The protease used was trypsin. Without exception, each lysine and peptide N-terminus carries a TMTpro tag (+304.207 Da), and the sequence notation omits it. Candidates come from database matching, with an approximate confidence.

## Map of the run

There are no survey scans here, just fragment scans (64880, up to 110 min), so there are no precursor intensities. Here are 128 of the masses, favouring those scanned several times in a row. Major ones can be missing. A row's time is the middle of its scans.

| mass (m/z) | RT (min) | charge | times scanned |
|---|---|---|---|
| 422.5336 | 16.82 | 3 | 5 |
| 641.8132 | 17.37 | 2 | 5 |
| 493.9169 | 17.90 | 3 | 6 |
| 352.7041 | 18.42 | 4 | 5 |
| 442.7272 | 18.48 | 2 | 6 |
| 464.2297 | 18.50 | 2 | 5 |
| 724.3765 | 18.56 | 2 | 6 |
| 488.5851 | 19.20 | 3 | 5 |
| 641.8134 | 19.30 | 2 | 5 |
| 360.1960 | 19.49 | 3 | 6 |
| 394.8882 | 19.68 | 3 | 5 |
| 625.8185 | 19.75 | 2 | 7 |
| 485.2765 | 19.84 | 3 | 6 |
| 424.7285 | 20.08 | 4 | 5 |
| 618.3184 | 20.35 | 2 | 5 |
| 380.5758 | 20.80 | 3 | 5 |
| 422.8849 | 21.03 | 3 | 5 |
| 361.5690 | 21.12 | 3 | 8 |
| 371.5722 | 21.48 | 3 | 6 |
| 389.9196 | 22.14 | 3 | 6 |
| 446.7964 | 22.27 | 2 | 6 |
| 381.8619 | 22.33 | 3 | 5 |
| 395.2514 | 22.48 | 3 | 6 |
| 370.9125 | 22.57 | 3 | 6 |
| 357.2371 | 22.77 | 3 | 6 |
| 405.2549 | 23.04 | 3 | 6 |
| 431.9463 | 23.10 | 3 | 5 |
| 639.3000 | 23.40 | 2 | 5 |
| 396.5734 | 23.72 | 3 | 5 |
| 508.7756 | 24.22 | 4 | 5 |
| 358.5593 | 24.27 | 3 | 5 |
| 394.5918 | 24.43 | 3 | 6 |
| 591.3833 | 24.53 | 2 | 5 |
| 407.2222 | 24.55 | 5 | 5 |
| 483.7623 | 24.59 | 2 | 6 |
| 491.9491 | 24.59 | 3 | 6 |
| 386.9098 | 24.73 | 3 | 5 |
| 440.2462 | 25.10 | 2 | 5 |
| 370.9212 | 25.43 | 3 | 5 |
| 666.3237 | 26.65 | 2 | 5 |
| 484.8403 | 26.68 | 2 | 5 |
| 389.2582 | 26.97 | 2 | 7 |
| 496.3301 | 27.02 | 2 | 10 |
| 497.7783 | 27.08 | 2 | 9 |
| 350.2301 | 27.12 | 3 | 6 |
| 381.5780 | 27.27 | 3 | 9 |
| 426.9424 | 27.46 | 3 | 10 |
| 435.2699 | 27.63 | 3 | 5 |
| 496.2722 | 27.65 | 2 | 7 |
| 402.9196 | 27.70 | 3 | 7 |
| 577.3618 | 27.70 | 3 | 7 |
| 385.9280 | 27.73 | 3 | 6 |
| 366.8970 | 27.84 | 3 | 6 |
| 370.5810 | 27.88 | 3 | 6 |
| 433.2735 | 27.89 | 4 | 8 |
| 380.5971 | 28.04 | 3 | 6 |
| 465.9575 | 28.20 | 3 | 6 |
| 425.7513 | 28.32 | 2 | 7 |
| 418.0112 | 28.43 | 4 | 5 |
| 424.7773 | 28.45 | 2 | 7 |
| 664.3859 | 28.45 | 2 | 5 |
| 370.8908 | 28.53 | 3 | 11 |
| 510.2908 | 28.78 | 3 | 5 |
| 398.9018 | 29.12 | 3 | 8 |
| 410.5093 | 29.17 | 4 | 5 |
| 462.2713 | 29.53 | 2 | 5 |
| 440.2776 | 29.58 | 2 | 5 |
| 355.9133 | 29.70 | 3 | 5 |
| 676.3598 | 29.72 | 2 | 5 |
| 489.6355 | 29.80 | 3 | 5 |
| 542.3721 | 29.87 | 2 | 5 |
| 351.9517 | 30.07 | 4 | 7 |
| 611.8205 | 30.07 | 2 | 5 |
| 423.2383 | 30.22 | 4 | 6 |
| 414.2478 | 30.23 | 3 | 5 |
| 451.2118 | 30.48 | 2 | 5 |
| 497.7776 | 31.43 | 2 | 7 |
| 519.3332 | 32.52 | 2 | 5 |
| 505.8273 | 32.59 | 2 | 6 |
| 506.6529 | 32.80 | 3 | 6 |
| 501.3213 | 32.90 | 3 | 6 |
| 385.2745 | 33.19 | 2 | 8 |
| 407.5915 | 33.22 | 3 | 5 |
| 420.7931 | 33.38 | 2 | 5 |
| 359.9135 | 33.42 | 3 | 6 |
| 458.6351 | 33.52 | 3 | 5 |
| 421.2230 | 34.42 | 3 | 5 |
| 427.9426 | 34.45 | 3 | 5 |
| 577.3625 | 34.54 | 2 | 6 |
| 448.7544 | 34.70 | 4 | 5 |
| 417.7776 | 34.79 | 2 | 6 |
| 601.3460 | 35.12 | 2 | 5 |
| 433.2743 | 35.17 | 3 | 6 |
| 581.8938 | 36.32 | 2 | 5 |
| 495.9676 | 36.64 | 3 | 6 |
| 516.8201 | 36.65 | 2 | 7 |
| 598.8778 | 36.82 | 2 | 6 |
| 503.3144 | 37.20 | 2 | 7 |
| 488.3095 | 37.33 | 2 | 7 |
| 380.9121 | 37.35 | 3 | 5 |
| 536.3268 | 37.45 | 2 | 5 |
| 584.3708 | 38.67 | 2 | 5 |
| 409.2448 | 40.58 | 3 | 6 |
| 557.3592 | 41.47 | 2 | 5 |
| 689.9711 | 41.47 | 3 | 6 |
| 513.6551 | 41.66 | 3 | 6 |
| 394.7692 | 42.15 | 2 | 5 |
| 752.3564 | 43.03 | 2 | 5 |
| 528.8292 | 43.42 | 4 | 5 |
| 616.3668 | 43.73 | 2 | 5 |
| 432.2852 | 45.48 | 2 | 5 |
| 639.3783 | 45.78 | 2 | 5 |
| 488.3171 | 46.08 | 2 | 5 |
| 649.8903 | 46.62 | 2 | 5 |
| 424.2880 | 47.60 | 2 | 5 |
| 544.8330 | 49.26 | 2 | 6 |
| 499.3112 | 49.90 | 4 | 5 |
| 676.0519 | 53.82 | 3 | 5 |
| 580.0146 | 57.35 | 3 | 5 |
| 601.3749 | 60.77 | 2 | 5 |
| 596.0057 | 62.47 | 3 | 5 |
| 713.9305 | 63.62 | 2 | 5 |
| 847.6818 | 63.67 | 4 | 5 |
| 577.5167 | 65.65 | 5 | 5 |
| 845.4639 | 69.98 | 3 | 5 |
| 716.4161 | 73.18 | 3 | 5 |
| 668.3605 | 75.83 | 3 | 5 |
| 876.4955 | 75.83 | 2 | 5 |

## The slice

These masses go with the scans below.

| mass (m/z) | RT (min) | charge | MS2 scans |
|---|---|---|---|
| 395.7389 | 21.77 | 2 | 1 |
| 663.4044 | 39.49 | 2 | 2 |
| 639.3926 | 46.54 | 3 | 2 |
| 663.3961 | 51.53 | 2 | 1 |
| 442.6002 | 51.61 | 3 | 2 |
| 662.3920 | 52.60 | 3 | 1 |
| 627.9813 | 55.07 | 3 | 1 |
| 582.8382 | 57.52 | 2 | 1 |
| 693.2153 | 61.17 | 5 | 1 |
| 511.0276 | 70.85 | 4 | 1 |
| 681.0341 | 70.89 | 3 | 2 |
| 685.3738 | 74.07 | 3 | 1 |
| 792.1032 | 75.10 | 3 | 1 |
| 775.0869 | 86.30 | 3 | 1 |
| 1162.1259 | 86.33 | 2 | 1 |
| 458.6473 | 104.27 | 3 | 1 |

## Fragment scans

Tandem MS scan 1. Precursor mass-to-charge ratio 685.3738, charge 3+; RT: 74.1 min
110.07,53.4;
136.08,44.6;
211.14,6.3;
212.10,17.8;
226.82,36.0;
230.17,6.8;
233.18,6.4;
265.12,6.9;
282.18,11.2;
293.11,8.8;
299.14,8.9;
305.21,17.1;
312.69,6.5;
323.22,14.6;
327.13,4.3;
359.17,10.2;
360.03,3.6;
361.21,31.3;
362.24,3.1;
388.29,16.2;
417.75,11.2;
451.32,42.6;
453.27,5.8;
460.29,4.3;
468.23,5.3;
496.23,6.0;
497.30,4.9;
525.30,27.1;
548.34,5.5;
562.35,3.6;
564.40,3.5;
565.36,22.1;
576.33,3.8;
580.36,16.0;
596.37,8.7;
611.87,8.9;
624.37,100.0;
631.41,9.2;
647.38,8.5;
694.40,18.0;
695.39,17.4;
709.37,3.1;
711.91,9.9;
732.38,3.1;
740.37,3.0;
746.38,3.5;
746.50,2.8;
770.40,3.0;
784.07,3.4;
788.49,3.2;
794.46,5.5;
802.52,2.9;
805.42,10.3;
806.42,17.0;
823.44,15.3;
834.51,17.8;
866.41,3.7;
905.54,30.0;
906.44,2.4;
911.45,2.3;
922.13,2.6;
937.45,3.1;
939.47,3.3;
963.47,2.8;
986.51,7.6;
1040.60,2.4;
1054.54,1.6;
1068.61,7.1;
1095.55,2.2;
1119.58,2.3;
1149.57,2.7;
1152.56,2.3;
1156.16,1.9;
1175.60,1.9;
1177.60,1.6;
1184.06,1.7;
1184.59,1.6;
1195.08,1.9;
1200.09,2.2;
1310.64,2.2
Marked peaks:
451.32,y1
565.36,y2
694.40,y3
823.44,y4
986.51,y5
1149.57,y6
362.24,b1
525.30,b2
624.37,b3
834.51,b5
905.54,b6
1068.61,b7
548.34,y2-NH3
806.42,y4-NH3
497.30,a2
596.37,a3
211.14,internal-PL
265.12,internal-YE-CO
282.18,internal-PLA
293.11,internal-YE
299.14,internal-YY-CO
327.13,internal-YY
136.08,immonium Y
305.21,whole tag
Call: GYVPLAYYEENK
Conf.: very strong

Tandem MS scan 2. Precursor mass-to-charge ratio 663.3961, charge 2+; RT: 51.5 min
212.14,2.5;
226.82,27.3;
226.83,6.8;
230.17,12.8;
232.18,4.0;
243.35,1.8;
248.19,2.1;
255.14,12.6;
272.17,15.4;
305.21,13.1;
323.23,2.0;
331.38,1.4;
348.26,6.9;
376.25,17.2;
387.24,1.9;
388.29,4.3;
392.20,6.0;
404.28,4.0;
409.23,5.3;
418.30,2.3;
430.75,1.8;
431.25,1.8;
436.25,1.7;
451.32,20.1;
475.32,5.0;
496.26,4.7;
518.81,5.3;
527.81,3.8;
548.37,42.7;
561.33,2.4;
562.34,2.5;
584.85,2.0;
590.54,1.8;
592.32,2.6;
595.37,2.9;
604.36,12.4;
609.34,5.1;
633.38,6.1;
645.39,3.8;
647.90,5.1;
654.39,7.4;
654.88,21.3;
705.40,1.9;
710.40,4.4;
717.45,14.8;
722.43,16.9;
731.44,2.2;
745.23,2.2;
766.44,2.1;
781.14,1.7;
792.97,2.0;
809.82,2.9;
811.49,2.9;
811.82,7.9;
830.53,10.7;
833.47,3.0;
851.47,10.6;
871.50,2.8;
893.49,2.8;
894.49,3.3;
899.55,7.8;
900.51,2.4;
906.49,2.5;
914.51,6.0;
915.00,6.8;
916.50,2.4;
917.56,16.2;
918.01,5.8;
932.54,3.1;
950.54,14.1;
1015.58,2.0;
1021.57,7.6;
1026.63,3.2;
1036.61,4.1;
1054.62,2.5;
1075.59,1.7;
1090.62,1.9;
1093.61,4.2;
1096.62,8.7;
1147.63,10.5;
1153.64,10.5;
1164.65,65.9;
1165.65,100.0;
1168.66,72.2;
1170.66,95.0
Marked peaks:
272.17,y2
409.23,y3
496.26,y4
609.34,y5
722.43,y6
851.47,y7
950.54,y8
376.25,b1
475.32,b2
604.36,b3
717.45,b4
830.53,b5
917.56,b6
1054.62,b7
527.81,b7^2
255.14,y2-NH3
392.20,y3-NH3
592.32,y5-NH3
705.40,y6-NH3
932.54,y8-H2O
899.55,b6-H2O
1036.61,b7-H2O
518.81,b7-H2O^2
348.26,a1
1026.63,a7
654.39,parent-H2O^2
654.88,parent-NH3^2
305.21,whole tag
Call: AVEILSHPR
Conf.: very strong

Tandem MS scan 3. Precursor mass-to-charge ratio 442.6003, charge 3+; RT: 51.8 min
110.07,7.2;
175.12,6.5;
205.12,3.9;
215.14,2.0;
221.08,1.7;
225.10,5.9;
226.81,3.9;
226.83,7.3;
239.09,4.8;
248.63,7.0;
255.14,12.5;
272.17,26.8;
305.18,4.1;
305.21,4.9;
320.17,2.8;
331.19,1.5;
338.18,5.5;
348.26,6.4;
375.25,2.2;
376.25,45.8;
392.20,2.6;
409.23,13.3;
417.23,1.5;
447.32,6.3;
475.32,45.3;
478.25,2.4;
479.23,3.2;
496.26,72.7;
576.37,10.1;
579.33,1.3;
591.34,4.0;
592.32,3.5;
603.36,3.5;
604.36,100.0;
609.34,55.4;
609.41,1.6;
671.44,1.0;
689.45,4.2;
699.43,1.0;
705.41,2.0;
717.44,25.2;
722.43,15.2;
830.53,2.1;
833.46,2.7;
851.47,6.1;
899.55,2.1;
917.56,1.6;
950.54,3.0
Same neutral mass as scan 2, at another charge and at about the same time. Recurring here: scan 2's b6, y2, y3, y4, y5, y6, y7 and y8.
Marked peaks:
175.12,y1
272.17,y2
409.23,y3
205.12,y3^2
496.26,y4
248.63,y4^2
609.34,y5
305.18,y5^2
722.43,y6
851.47,y7
950.54,y8
376.25,b1
475.32,b2
604.36,b3
717.44,b4
830.53,b5
917.56,b6
255.14,y2-NH3
392.20,y3-NH3
478.25,y4-H2O
479.23,y4-NH3
591.34,y5-H2O
592.32,y5-NH3
705.41,y6-NH3
833.46,y7-H2O
417.23,y7-H2O^2
699.43,b4-H2O
899.55,b6-H2O
348.26,a1
447.32,a2
576.37,a3
689.45,a4
225.10,internal-SH
320.17,internal-LSH-H2O
338.18,internal-LSH
110.07,immonium H
305.21,whole tag
Call: AVEILSHPR
Conf.: very strong

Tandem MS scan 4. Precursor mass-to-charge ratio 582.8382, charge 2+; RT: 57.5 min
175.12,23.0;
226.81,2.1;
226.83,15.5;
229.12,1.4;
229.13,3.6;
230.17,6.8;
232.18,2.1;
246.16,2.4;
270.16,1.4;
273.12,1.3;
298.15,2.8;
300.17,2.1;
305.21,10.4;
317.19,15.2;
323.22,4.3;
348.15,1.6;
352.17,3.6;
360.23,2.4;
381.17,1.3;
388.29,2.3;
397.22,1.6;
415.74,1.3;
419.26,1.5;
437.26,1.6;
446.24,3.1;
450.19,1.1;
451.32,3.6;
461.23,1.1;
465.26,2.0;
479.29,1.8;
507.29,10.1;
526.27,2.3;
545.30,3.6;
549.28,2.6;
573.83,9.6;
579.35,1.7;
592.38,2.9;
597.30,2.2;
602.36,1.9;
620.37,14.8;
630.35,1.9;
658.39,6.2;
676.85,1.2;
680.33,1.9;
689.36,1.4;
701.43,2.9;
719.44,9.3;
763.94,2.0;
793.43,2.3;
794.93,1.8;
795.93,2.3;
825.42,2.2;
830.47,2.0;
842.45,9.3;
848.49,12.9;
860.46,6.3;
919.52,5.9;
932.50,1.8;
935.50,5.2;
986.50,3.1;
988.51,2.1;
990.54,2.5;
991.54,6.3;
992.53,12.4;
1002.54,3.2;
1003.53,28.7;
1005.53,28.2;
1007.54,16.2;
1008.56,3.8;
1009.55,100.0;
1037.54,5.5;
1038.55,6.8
Marked peaks:
175.12,y1
246.16,y2
317.19,y3
446.24,y4
545.30,y5
658.39,y6
507.29,b1
620.37,b2
719.44,b3
848.49,b4
919.52,b5
229.13,y2-NH3
300.17,y3-NH3
602.36,b2-H2O
701.43,b3-H2O
830.47,b4-H2O
479.29,a1
592.38,a2
573.83,parent-H2O^2
305.21,whole tag
Call: W[Oxidation]IVEAAR
Conf.: strong

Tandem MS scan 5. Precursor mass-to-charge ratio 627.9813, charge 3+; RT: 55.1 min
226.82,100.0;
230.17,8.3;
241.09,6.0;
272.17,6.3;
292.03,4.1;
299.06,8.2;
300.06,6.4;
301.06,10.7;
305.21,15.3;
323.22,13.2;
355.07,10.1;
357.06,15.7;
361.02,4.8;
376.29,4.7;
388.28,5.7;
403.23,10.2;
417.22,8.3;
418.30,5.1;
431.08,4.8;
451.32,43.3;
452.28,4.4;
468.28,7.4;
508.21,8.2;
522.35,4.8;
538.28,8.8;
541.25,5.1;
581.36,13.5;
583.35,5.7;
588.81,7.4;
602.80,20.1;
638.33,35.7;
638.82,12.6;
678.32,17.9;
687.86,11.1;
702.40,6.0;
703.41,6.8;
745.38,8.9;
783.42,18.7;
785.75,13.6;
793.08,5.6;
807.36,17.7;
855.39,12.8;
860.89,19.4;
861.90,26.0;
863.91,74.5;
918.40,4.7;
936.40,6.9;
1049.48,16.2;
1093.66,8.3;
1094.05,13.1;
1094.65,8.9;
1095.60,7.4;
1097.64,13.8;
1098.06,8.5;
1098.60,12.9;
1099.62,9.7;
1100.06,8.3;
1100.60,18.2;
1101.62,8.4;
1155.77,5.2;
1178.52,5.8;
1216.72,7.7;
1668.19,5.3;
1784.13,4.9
Marked peaks:
508.21,y4
678.32,y6
807.36,y7
936.40,y8
1049.48,y9
1178.52,y10
417.22,b4^2
538.28,b6^2
602.80,b7^2
638.33,b8^2
687.86,b9^2
918.40,y8-H2O
305.21,whole tag
Call: RENELEEAVMSDR
Conf.: very strong

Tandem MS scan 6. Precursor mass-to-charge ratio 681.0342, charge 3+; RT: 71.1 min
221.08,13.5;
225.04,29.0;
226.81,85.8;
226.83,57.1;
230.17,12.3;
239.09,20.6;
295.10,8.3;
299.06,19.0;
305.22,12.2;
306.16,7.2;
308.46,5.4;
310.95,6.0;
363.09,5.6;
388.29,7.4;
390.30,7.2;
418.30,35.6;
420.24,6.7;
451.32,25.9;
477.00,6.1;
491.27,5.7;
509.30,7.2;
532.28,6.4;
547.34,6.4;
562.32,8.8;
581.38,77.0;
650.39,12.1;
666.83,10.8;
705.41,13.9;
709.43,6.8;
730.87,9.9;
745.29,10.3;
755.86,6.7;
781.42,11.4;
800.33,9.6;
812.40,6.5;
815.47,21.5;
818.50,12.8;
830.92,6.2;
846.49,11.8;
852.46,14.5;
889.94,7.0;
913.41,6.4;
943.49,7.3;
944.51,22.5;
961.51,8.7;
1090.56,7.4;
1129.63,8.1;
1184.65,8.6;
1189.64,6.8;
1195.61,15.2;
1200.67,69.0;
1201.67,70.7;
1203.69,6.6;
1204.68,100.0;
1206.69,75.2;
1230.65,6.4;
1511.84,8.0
Marked peaks:
581.38,y5
709.43,y6
846.49,y7
961.51,y8
1090.56,y9
1189.64,y10
812.40,y14^2
418.30,b1
650.39,b3
781.42,b4
852.46,b5
1195.61,b8
666.83,b9^2
730.87,b10^2
390.30,a1
305.22,whole tag
Call: IMTMAVEDHQPPLVR
Conf.: very strong

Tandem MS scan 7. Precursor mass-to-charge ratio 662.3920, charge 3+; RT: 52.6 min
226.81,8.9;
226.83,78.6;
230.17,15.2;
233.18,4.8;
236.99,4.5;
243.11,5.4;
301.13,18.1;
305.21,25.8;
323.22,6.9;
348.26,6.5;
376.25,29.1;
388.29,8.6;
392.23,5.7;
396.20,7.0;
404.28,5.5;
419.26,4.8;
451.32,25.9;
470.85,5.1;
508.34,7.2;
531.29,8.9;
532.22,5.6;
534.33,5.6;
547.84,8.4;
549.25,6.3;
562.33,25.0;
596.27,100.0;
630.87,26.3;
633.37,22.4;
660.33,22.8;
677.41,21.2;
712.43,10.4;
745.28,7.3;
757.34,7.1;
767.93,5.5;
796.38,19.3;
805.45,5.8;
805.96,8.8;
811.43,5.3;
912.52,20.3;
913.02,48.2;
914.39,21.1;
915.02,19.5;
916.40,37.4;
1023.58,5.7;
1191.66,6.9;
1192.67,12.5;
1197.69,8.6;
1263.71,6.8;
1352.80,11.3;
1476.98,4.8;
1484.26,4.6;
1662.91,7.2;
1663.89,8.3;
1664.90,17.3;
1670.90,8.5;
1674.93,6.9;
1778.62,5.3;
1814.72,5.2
Marked peaks:
451.32,y1
1352.80,y6
712.43,y7^2
805.45,y8^2
376.25,b1
562.33,b2
633.37,b3
767.93,b8^2
348.26,a1
534.33,a2
305.21,whole tag
805.96,y8^2+i
Call: AWAPEENKK
Conf.: strong

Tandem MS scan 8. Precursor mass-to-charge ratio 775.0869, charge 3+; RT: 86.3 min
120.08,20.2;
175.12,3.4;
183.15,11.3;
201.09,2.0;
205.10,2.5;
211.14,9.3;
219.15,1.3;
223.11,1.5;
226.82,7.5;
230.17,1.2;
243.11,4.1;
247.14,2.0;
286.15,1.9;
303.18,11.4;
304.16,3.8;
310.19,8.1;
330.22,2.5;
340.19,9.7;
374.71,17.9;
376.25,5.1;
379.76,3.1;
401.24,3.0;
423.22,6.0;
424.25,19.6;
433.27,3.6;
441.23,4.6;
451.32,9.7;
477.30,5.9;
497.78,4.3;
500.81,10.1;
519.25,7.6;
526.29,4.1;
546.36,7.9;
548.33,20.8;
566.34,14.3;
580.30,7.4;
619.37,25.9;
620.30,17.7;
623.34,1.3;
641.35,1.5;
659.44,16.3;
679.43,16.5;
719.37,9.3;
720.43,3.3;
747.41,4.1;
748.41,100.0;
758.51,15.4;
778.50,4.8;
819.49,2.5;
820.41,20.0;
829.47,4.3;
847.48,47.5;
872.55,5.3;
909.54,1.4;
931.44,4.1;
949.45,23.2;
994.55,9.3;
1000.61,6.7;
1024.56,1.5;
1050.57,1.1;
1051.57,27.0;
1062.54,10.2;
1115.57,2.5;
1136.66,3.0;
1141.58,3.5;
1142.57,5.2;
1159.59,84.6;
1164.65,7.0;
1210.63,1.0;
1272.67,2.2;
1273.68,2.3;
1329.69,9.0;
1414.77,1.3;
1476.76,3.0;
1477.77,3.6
Marked peaks:
175.12,y1
303.18,y2
519.25,y4
620.30,y5
719.37,y6
820.41,y7
949.45,y8
1062.54,y9
1159.59,y10
580.30,y10^2
1272.67,y11
1329.69,y12
1476.76,y13
376.25,b1
477.30,b2
548.33,b3
619.37,b4
748.41,b5
847.48,b6
994.55,b7
1051.57,b8
1164.65,b9
286.15,y2-NH3
931.44,y8-H2O
1141.58,y10-H2O
1142.57,y10-NH3
829.47,b6-H2O
819.49,a6
1136.66,a9
183.15,internal-LP-CO
201.09,internal-AE
205.10,internal-FG
211.14,internal-LP
219.15,internal-VF-CO
247.14,internal-VF
304.16,internal-VFG
340.19,internal-PLE
441.23,internal-PLET
641.35,internal-PLETVT
120.08,immonium F
1273.68,y11+i
1477.77,y13+i
Call: ATAAEVFGLPLETVTSEQR
Conf.: very strong
Looks chimeric with: QLLVNQLGEDMVLDK/3 at m/z 775.11, with y1 451.32, b2 546.36, y2 566.34, b3 659.44, y3 679.43, b4 758.51, y4 778.50, b5 872.55, y5 909.54, b6 1000.61, y6 1024.56, y8 1210.63

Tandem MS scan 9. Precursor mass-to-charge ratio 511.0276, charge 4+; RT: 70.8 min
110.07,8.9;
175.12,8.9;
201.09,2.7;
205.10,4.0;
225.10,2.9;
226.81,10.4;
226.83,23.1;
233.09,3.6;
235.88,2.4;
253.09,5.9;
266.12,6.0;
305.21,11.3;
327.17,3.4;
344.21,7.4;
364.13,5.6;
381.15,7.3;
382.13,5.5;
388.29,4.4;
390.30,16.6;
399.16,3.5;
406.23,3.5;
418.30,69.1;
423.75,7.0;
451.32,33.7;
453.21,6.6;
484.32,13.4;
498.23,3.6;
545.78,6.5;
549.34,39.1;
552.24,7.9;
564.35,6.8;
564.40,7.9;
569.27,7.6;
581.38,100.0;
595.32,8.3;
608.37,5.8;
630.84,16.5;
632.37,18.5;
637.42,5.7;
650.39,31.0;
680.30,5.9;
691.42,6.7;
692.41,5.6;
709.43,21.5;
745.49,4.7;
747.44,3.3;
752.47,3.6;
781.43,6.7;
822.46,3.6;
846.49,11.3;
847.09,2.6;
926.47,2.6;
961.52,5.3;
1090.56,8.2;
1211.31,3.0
Same neutral mass as scan 6, in a different charge state and at about the same time. The peaks in common include that scan's b1, b3, b4, y5, y6, y7, y8 and y9.
Marked peaks:
175.12,y1
484.32,y4
581.38,y5
709.43,y6
846.49,y7
423.75,y7^2
961.52,y8
1090.56,y9
545.78,y9^2
595.32,y10^2
630.84,y11^2
418.30,b1
549.34,b2
650.39,b3
781.43,b4
564.35,y5-NH3
692.41,y6-NH3
632.37,b3-H2O
390.30,a1
205.10,internal-MT-CO
225.10,internal-DH-CO
233.09,internal-MT
253.09,internal-DH
266.12,internal-HQ
364.13,internal-EDH-H2O
381.15,internal-DHQ
382.13,internal-EDH
110.07,immonium H
305.21,whole tag
Call: IMTMAVEDHQPPLVR
Conf.: very strong

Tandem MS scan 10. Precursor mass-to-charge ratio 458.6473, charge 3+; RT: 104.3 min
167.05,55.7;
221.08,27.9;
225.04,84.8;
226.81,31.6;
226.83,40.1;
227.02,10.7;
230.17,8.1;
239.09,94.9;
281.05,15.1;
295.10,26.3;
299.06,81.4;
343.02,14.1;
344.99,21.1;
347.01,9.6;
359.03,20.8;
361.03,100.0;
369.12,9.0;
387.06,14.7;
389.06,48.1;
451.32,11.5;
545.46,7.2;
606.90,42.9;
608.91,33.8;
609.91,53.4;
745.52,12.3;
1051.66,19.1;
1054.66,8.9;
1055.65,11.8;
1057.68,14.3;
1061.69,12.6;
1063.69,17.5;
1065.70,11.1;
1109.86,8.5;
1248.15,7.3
Marked peaks: nothing assigned
Call: not identified

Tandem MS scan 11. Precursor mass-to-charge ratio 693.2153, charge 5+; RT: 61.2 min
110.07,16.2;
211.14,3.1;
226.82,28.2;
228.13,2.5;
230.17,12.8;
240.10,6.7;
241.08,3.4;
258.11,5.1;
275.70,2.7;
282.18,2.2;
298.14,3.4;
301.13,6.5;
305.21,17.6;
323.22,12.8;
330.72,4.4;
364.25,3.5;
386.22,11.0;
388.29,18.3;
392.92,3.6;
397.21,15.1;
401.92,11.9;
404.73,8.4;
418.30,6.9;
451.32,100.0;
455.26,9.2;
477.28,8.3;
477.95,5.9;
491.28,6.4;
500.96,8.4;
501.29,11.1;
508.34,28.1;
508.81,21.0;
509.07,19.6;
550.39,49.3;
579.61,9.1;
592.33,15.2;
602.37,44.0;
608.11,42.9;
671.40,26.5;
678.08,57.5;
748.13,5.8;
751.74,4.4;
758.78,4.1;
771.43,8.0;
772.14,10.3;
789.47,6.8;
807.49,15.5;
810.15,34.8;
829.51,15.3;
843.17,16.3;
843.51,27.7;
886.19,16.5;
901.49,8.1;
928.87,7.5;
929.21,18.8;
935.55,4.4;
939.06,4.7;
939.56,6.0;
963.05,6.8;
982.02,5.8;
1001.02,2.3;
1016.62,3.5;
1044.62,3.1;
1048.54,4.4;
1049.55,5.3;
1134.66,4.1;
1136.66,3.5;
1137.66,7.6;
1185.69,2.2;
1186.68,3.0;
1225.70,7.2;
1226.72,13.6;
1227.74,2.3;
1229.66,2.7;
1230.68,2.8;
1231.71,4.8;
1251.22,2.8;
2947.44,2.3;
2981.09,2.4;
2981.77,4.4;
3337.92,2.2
Marked peaks:
451.32,y1
550.39,y2
275.70,y2^2
807.49,y4
935.55,y5
418.30,b1
771.43,b4
386.22,b4^2
602.37,b5^2
401.92,b5^3
477.28,b7^3
500.96,b8^3
1016.62,b10^2
678.08,b10^3
748.13,b12^3
810.15,b14^3
843.17,b15^3
928.87,b17^3
789.47,y4-H2O
211.14,internal-PL
228.13,internal-VQ
240.10,internal-QE-H2O
258.11,internal-QE
282.18,internal-PLA
298.14,internal-PEA
397.21,internal-PEAV
829.51,internal-PEAVK
110.07,immonium H
305.21,whole tag
501.29,b8^3+i
843.51,b15^3+i
929.21,b17^3+i
Call: ISEHKPEAVKPLADVQEQVK
Conf.: very strong

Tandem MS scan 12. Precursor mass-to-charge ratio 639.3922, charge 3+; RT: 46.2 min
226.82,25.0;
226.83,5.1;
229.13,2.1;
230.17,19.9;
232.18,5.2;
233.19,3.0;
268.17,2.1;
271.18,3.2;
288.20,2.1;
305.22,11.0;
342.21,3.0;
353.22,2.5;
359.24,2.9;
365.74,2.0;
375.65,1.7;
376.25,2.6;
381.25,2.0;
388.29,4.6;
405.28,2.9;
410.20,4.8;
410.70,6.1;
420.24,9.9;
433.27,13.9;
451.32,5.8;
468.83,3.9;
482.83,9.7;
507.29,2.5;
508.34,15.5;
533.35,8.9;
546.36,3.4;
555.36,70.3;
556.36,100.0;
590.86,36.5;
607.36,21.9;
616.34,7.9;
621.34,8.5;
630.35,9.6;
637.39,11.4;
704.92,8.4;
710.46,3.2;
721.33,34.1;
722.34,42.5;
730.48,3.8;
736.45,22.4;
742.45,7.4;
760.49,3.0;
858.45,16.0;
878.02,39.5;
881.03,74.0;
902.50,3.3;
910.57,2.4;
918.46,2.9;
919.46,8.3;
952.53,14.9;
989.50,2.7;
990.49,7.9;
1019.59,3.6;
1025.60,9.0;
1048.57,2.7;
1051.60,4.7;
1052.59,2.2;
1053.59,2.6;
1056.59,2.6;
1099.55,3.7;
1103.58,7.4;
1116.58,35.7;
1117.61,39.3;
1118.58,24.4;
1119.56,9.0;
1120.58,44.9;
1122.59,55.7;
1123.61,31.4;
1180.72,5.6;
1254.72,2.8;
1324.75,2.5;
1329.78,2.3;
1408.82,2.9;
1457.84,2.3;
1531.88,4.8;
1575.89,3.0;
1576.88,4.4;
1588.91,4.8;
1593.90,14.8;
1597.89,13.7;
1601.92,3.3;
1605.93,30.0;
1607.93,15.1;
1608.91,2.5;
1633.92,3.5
Marked peaks:
451.32,y1
508.34,y2
637.39,y3
736.45,y4
952.53,y6
1051.60,y7
742.45,y8^2
433.27,b1
482.83,b3^2
533.35,b4^2
1180.72,b5
590.86,b5^2
1408.82,b7
704.92,b7^2
405.28,a1
305.22,whole tag
Call: QKVTDVEGK
Conf.: strong

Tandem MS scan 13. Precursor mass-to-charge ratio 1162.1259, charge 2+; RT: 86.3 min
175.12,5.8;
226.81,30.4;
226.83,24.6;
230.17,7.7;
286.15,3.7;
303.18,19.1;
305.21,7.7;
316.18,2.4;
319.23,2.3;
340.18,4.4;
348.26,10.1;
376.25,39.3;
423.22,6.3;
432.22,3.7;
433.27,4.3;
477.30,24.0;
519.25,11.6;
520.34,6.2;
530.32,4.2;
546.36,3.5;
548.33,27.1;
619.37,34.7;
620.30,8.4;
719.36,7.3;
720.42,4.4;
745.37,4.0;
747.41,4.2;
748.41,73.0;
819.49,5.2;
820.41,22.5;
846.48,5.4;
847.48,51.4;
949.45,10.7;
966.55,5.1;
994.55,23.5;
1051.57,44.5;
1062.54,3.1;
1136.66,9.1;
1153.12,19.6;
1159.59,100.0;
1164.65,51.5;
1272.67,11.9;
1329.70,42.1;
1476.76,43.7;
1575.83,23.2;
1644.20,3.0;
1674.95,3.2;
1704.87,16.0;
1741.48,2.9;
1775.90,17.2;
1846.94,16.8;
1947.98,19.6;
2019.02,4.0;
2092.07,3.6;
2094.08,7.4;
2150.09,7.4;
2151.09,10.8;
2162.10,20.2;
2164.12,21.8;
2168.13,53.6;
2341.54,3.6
Same neutral mass as scan 8, at another charge and at about the same time. The peaks in common include scan 8's y6, y7, y8, y9, y10, y11, y12 and y13.
Marked peaks:
175.12,y1
303.18,y2
432.22,y3
519.25,y4
620.30,y5
719.36,y6
820.41,y7
949.45,y8
1062.54,y9
1159.59,y10
1272.67,y11
1329.70,y12
1476.76,y13
1575.83,y14
1704.87,y15
1775.90,y16
1846.94,y17
1947.98,y18
376.25,b1
477.30,b2
548.33,b3
619.37,b4
748.41,b5
847.48,b6
994.55,b7
1051.57,b8
1164.65,b9
286.15,y2-NH3
530.32,b3-H2O
348.26,a1
520.34,a3
720.42,a5
819.49,a6
966.55,a7
1136.66,a9
1153.12,parent-H2O^2
340.18,internal-PLE
305.21,whole tag
Call: ATAAEVFGLPLETVTSEQR
Conf.: very strong

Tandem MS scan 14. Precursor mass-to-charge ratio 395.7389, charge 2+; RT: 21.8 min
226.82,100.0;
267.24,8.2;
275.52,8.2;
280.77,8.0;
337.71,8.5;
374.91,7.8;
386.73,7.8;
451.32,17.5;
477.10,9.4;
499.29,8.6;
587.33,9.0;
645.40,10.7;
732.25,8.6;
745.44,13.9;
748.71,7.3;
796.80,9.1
Marked peaks: nothing assigned
Call: no peptide assigned

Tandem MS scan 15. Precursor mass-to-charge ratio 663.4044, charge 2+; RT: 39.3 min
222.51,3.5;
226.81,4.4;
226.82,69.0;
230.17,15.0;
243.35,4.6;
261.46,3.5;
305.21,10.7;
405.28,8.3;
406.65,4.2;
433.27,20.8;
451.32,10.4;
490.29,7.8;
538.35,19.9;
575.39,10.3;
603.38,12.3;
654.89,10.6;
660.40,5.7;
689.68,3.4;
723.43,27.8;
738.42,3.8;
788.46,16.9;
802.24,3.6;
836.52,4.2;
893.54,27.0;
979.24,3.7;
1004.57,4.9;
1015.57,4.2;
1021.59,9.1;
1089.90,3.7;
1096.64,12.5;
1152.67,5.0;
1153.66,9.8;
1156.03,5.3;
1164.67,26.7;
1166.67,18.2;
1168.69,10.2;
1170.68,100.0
Marked peaks:
451.32,y1
538.35,y2
723.43,y4
836.52,y5
893.54,y6
433.27,b1
490.29,b2
603.38,b3
660.40,b4
788.46,b5
405.28,a1
575.39,a3
654.89,parent-NH3^2
305.21,whole tag
Call: QGLGQSK
Conf.: very strong

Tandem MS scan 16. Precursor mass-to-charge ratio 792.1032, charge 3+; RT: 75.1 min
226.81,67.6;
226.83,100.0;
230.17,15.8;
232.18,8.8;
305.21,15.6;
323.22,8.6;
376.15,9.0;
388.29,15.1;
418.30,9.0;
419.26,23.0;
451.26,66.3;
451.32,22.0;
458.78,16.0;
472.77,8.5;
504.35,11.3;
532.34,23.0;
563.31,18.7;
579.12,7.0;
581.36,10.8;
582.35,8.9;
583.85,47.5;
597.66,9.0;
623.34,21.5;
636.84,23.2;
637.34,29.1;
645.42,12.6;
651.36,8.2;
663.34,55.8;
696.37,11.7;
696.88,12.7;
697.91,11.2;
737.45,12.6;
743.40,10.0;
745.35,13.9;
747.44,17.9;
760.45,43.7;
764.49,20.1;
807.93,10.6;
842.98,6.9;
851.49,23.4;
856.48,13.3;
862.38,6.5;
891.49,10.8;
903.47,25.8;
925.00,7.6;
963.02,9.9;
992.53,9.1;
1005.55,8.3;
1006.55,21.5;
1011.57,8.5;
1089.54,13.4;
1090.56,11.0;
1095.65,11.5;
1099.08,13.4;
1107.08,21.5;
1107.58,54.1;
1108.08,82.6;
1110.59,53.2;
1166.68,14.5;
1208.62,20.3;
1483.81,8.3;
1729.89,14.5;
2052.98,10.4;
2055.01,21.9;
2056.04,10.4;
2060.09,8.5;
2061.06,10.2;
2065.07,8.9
Marked peaks:
451.26,y3
663.34,y5
1095.65,y6
1166.68,y7
583.85,y7^2
1483.81,y10
807.93,y11^2
419.26,b1
532.34,b2
645.42,b3
760.45,b4
891.49,b5
992.53,b6
1208.62,b8
856.48,b10^2
504.35,a2
376.15,internal-PDY
305.21,whole tag
Call: NLLDMTTDAKPDYIR
Conf.: very strong

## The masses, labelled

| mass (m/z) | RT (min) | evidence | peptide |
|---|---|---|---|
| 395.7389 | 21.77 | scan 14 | unlabelled |
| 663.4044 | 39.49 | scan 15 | QGLGQSK |
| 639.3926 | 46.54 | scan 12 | QKVTDVEGK |
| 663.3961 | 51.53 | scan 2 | AVEILSHPR |
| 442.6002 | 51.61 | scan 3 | AVEILSHPR |
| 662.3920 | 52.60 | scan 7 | AWAPEENKK |
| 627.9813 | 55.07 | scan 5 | RENELEEAVMSDR |
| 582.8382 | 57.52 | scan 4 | W[Oxidation]IVEAAR |
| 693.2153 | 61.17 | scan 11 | ISEHKPEAVKPLADVQEQVK |
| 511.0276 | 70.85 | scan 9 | IMTMAVEDHQPPLVR |
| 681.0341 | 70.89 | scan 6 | IMTMAVEDHQPPLVR |
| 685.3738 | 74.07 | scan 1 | GYVPLAYYEENK |
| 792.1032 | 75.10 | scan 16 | NLLDMTTDAKPDYIR |
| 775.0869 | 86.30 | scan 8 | ATAAEVFGLPLETVTSEQR |
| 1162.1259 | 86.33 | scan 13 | ATAAEVFGLPLETVTSEQR |
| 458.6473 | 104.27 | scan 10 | unlabelled |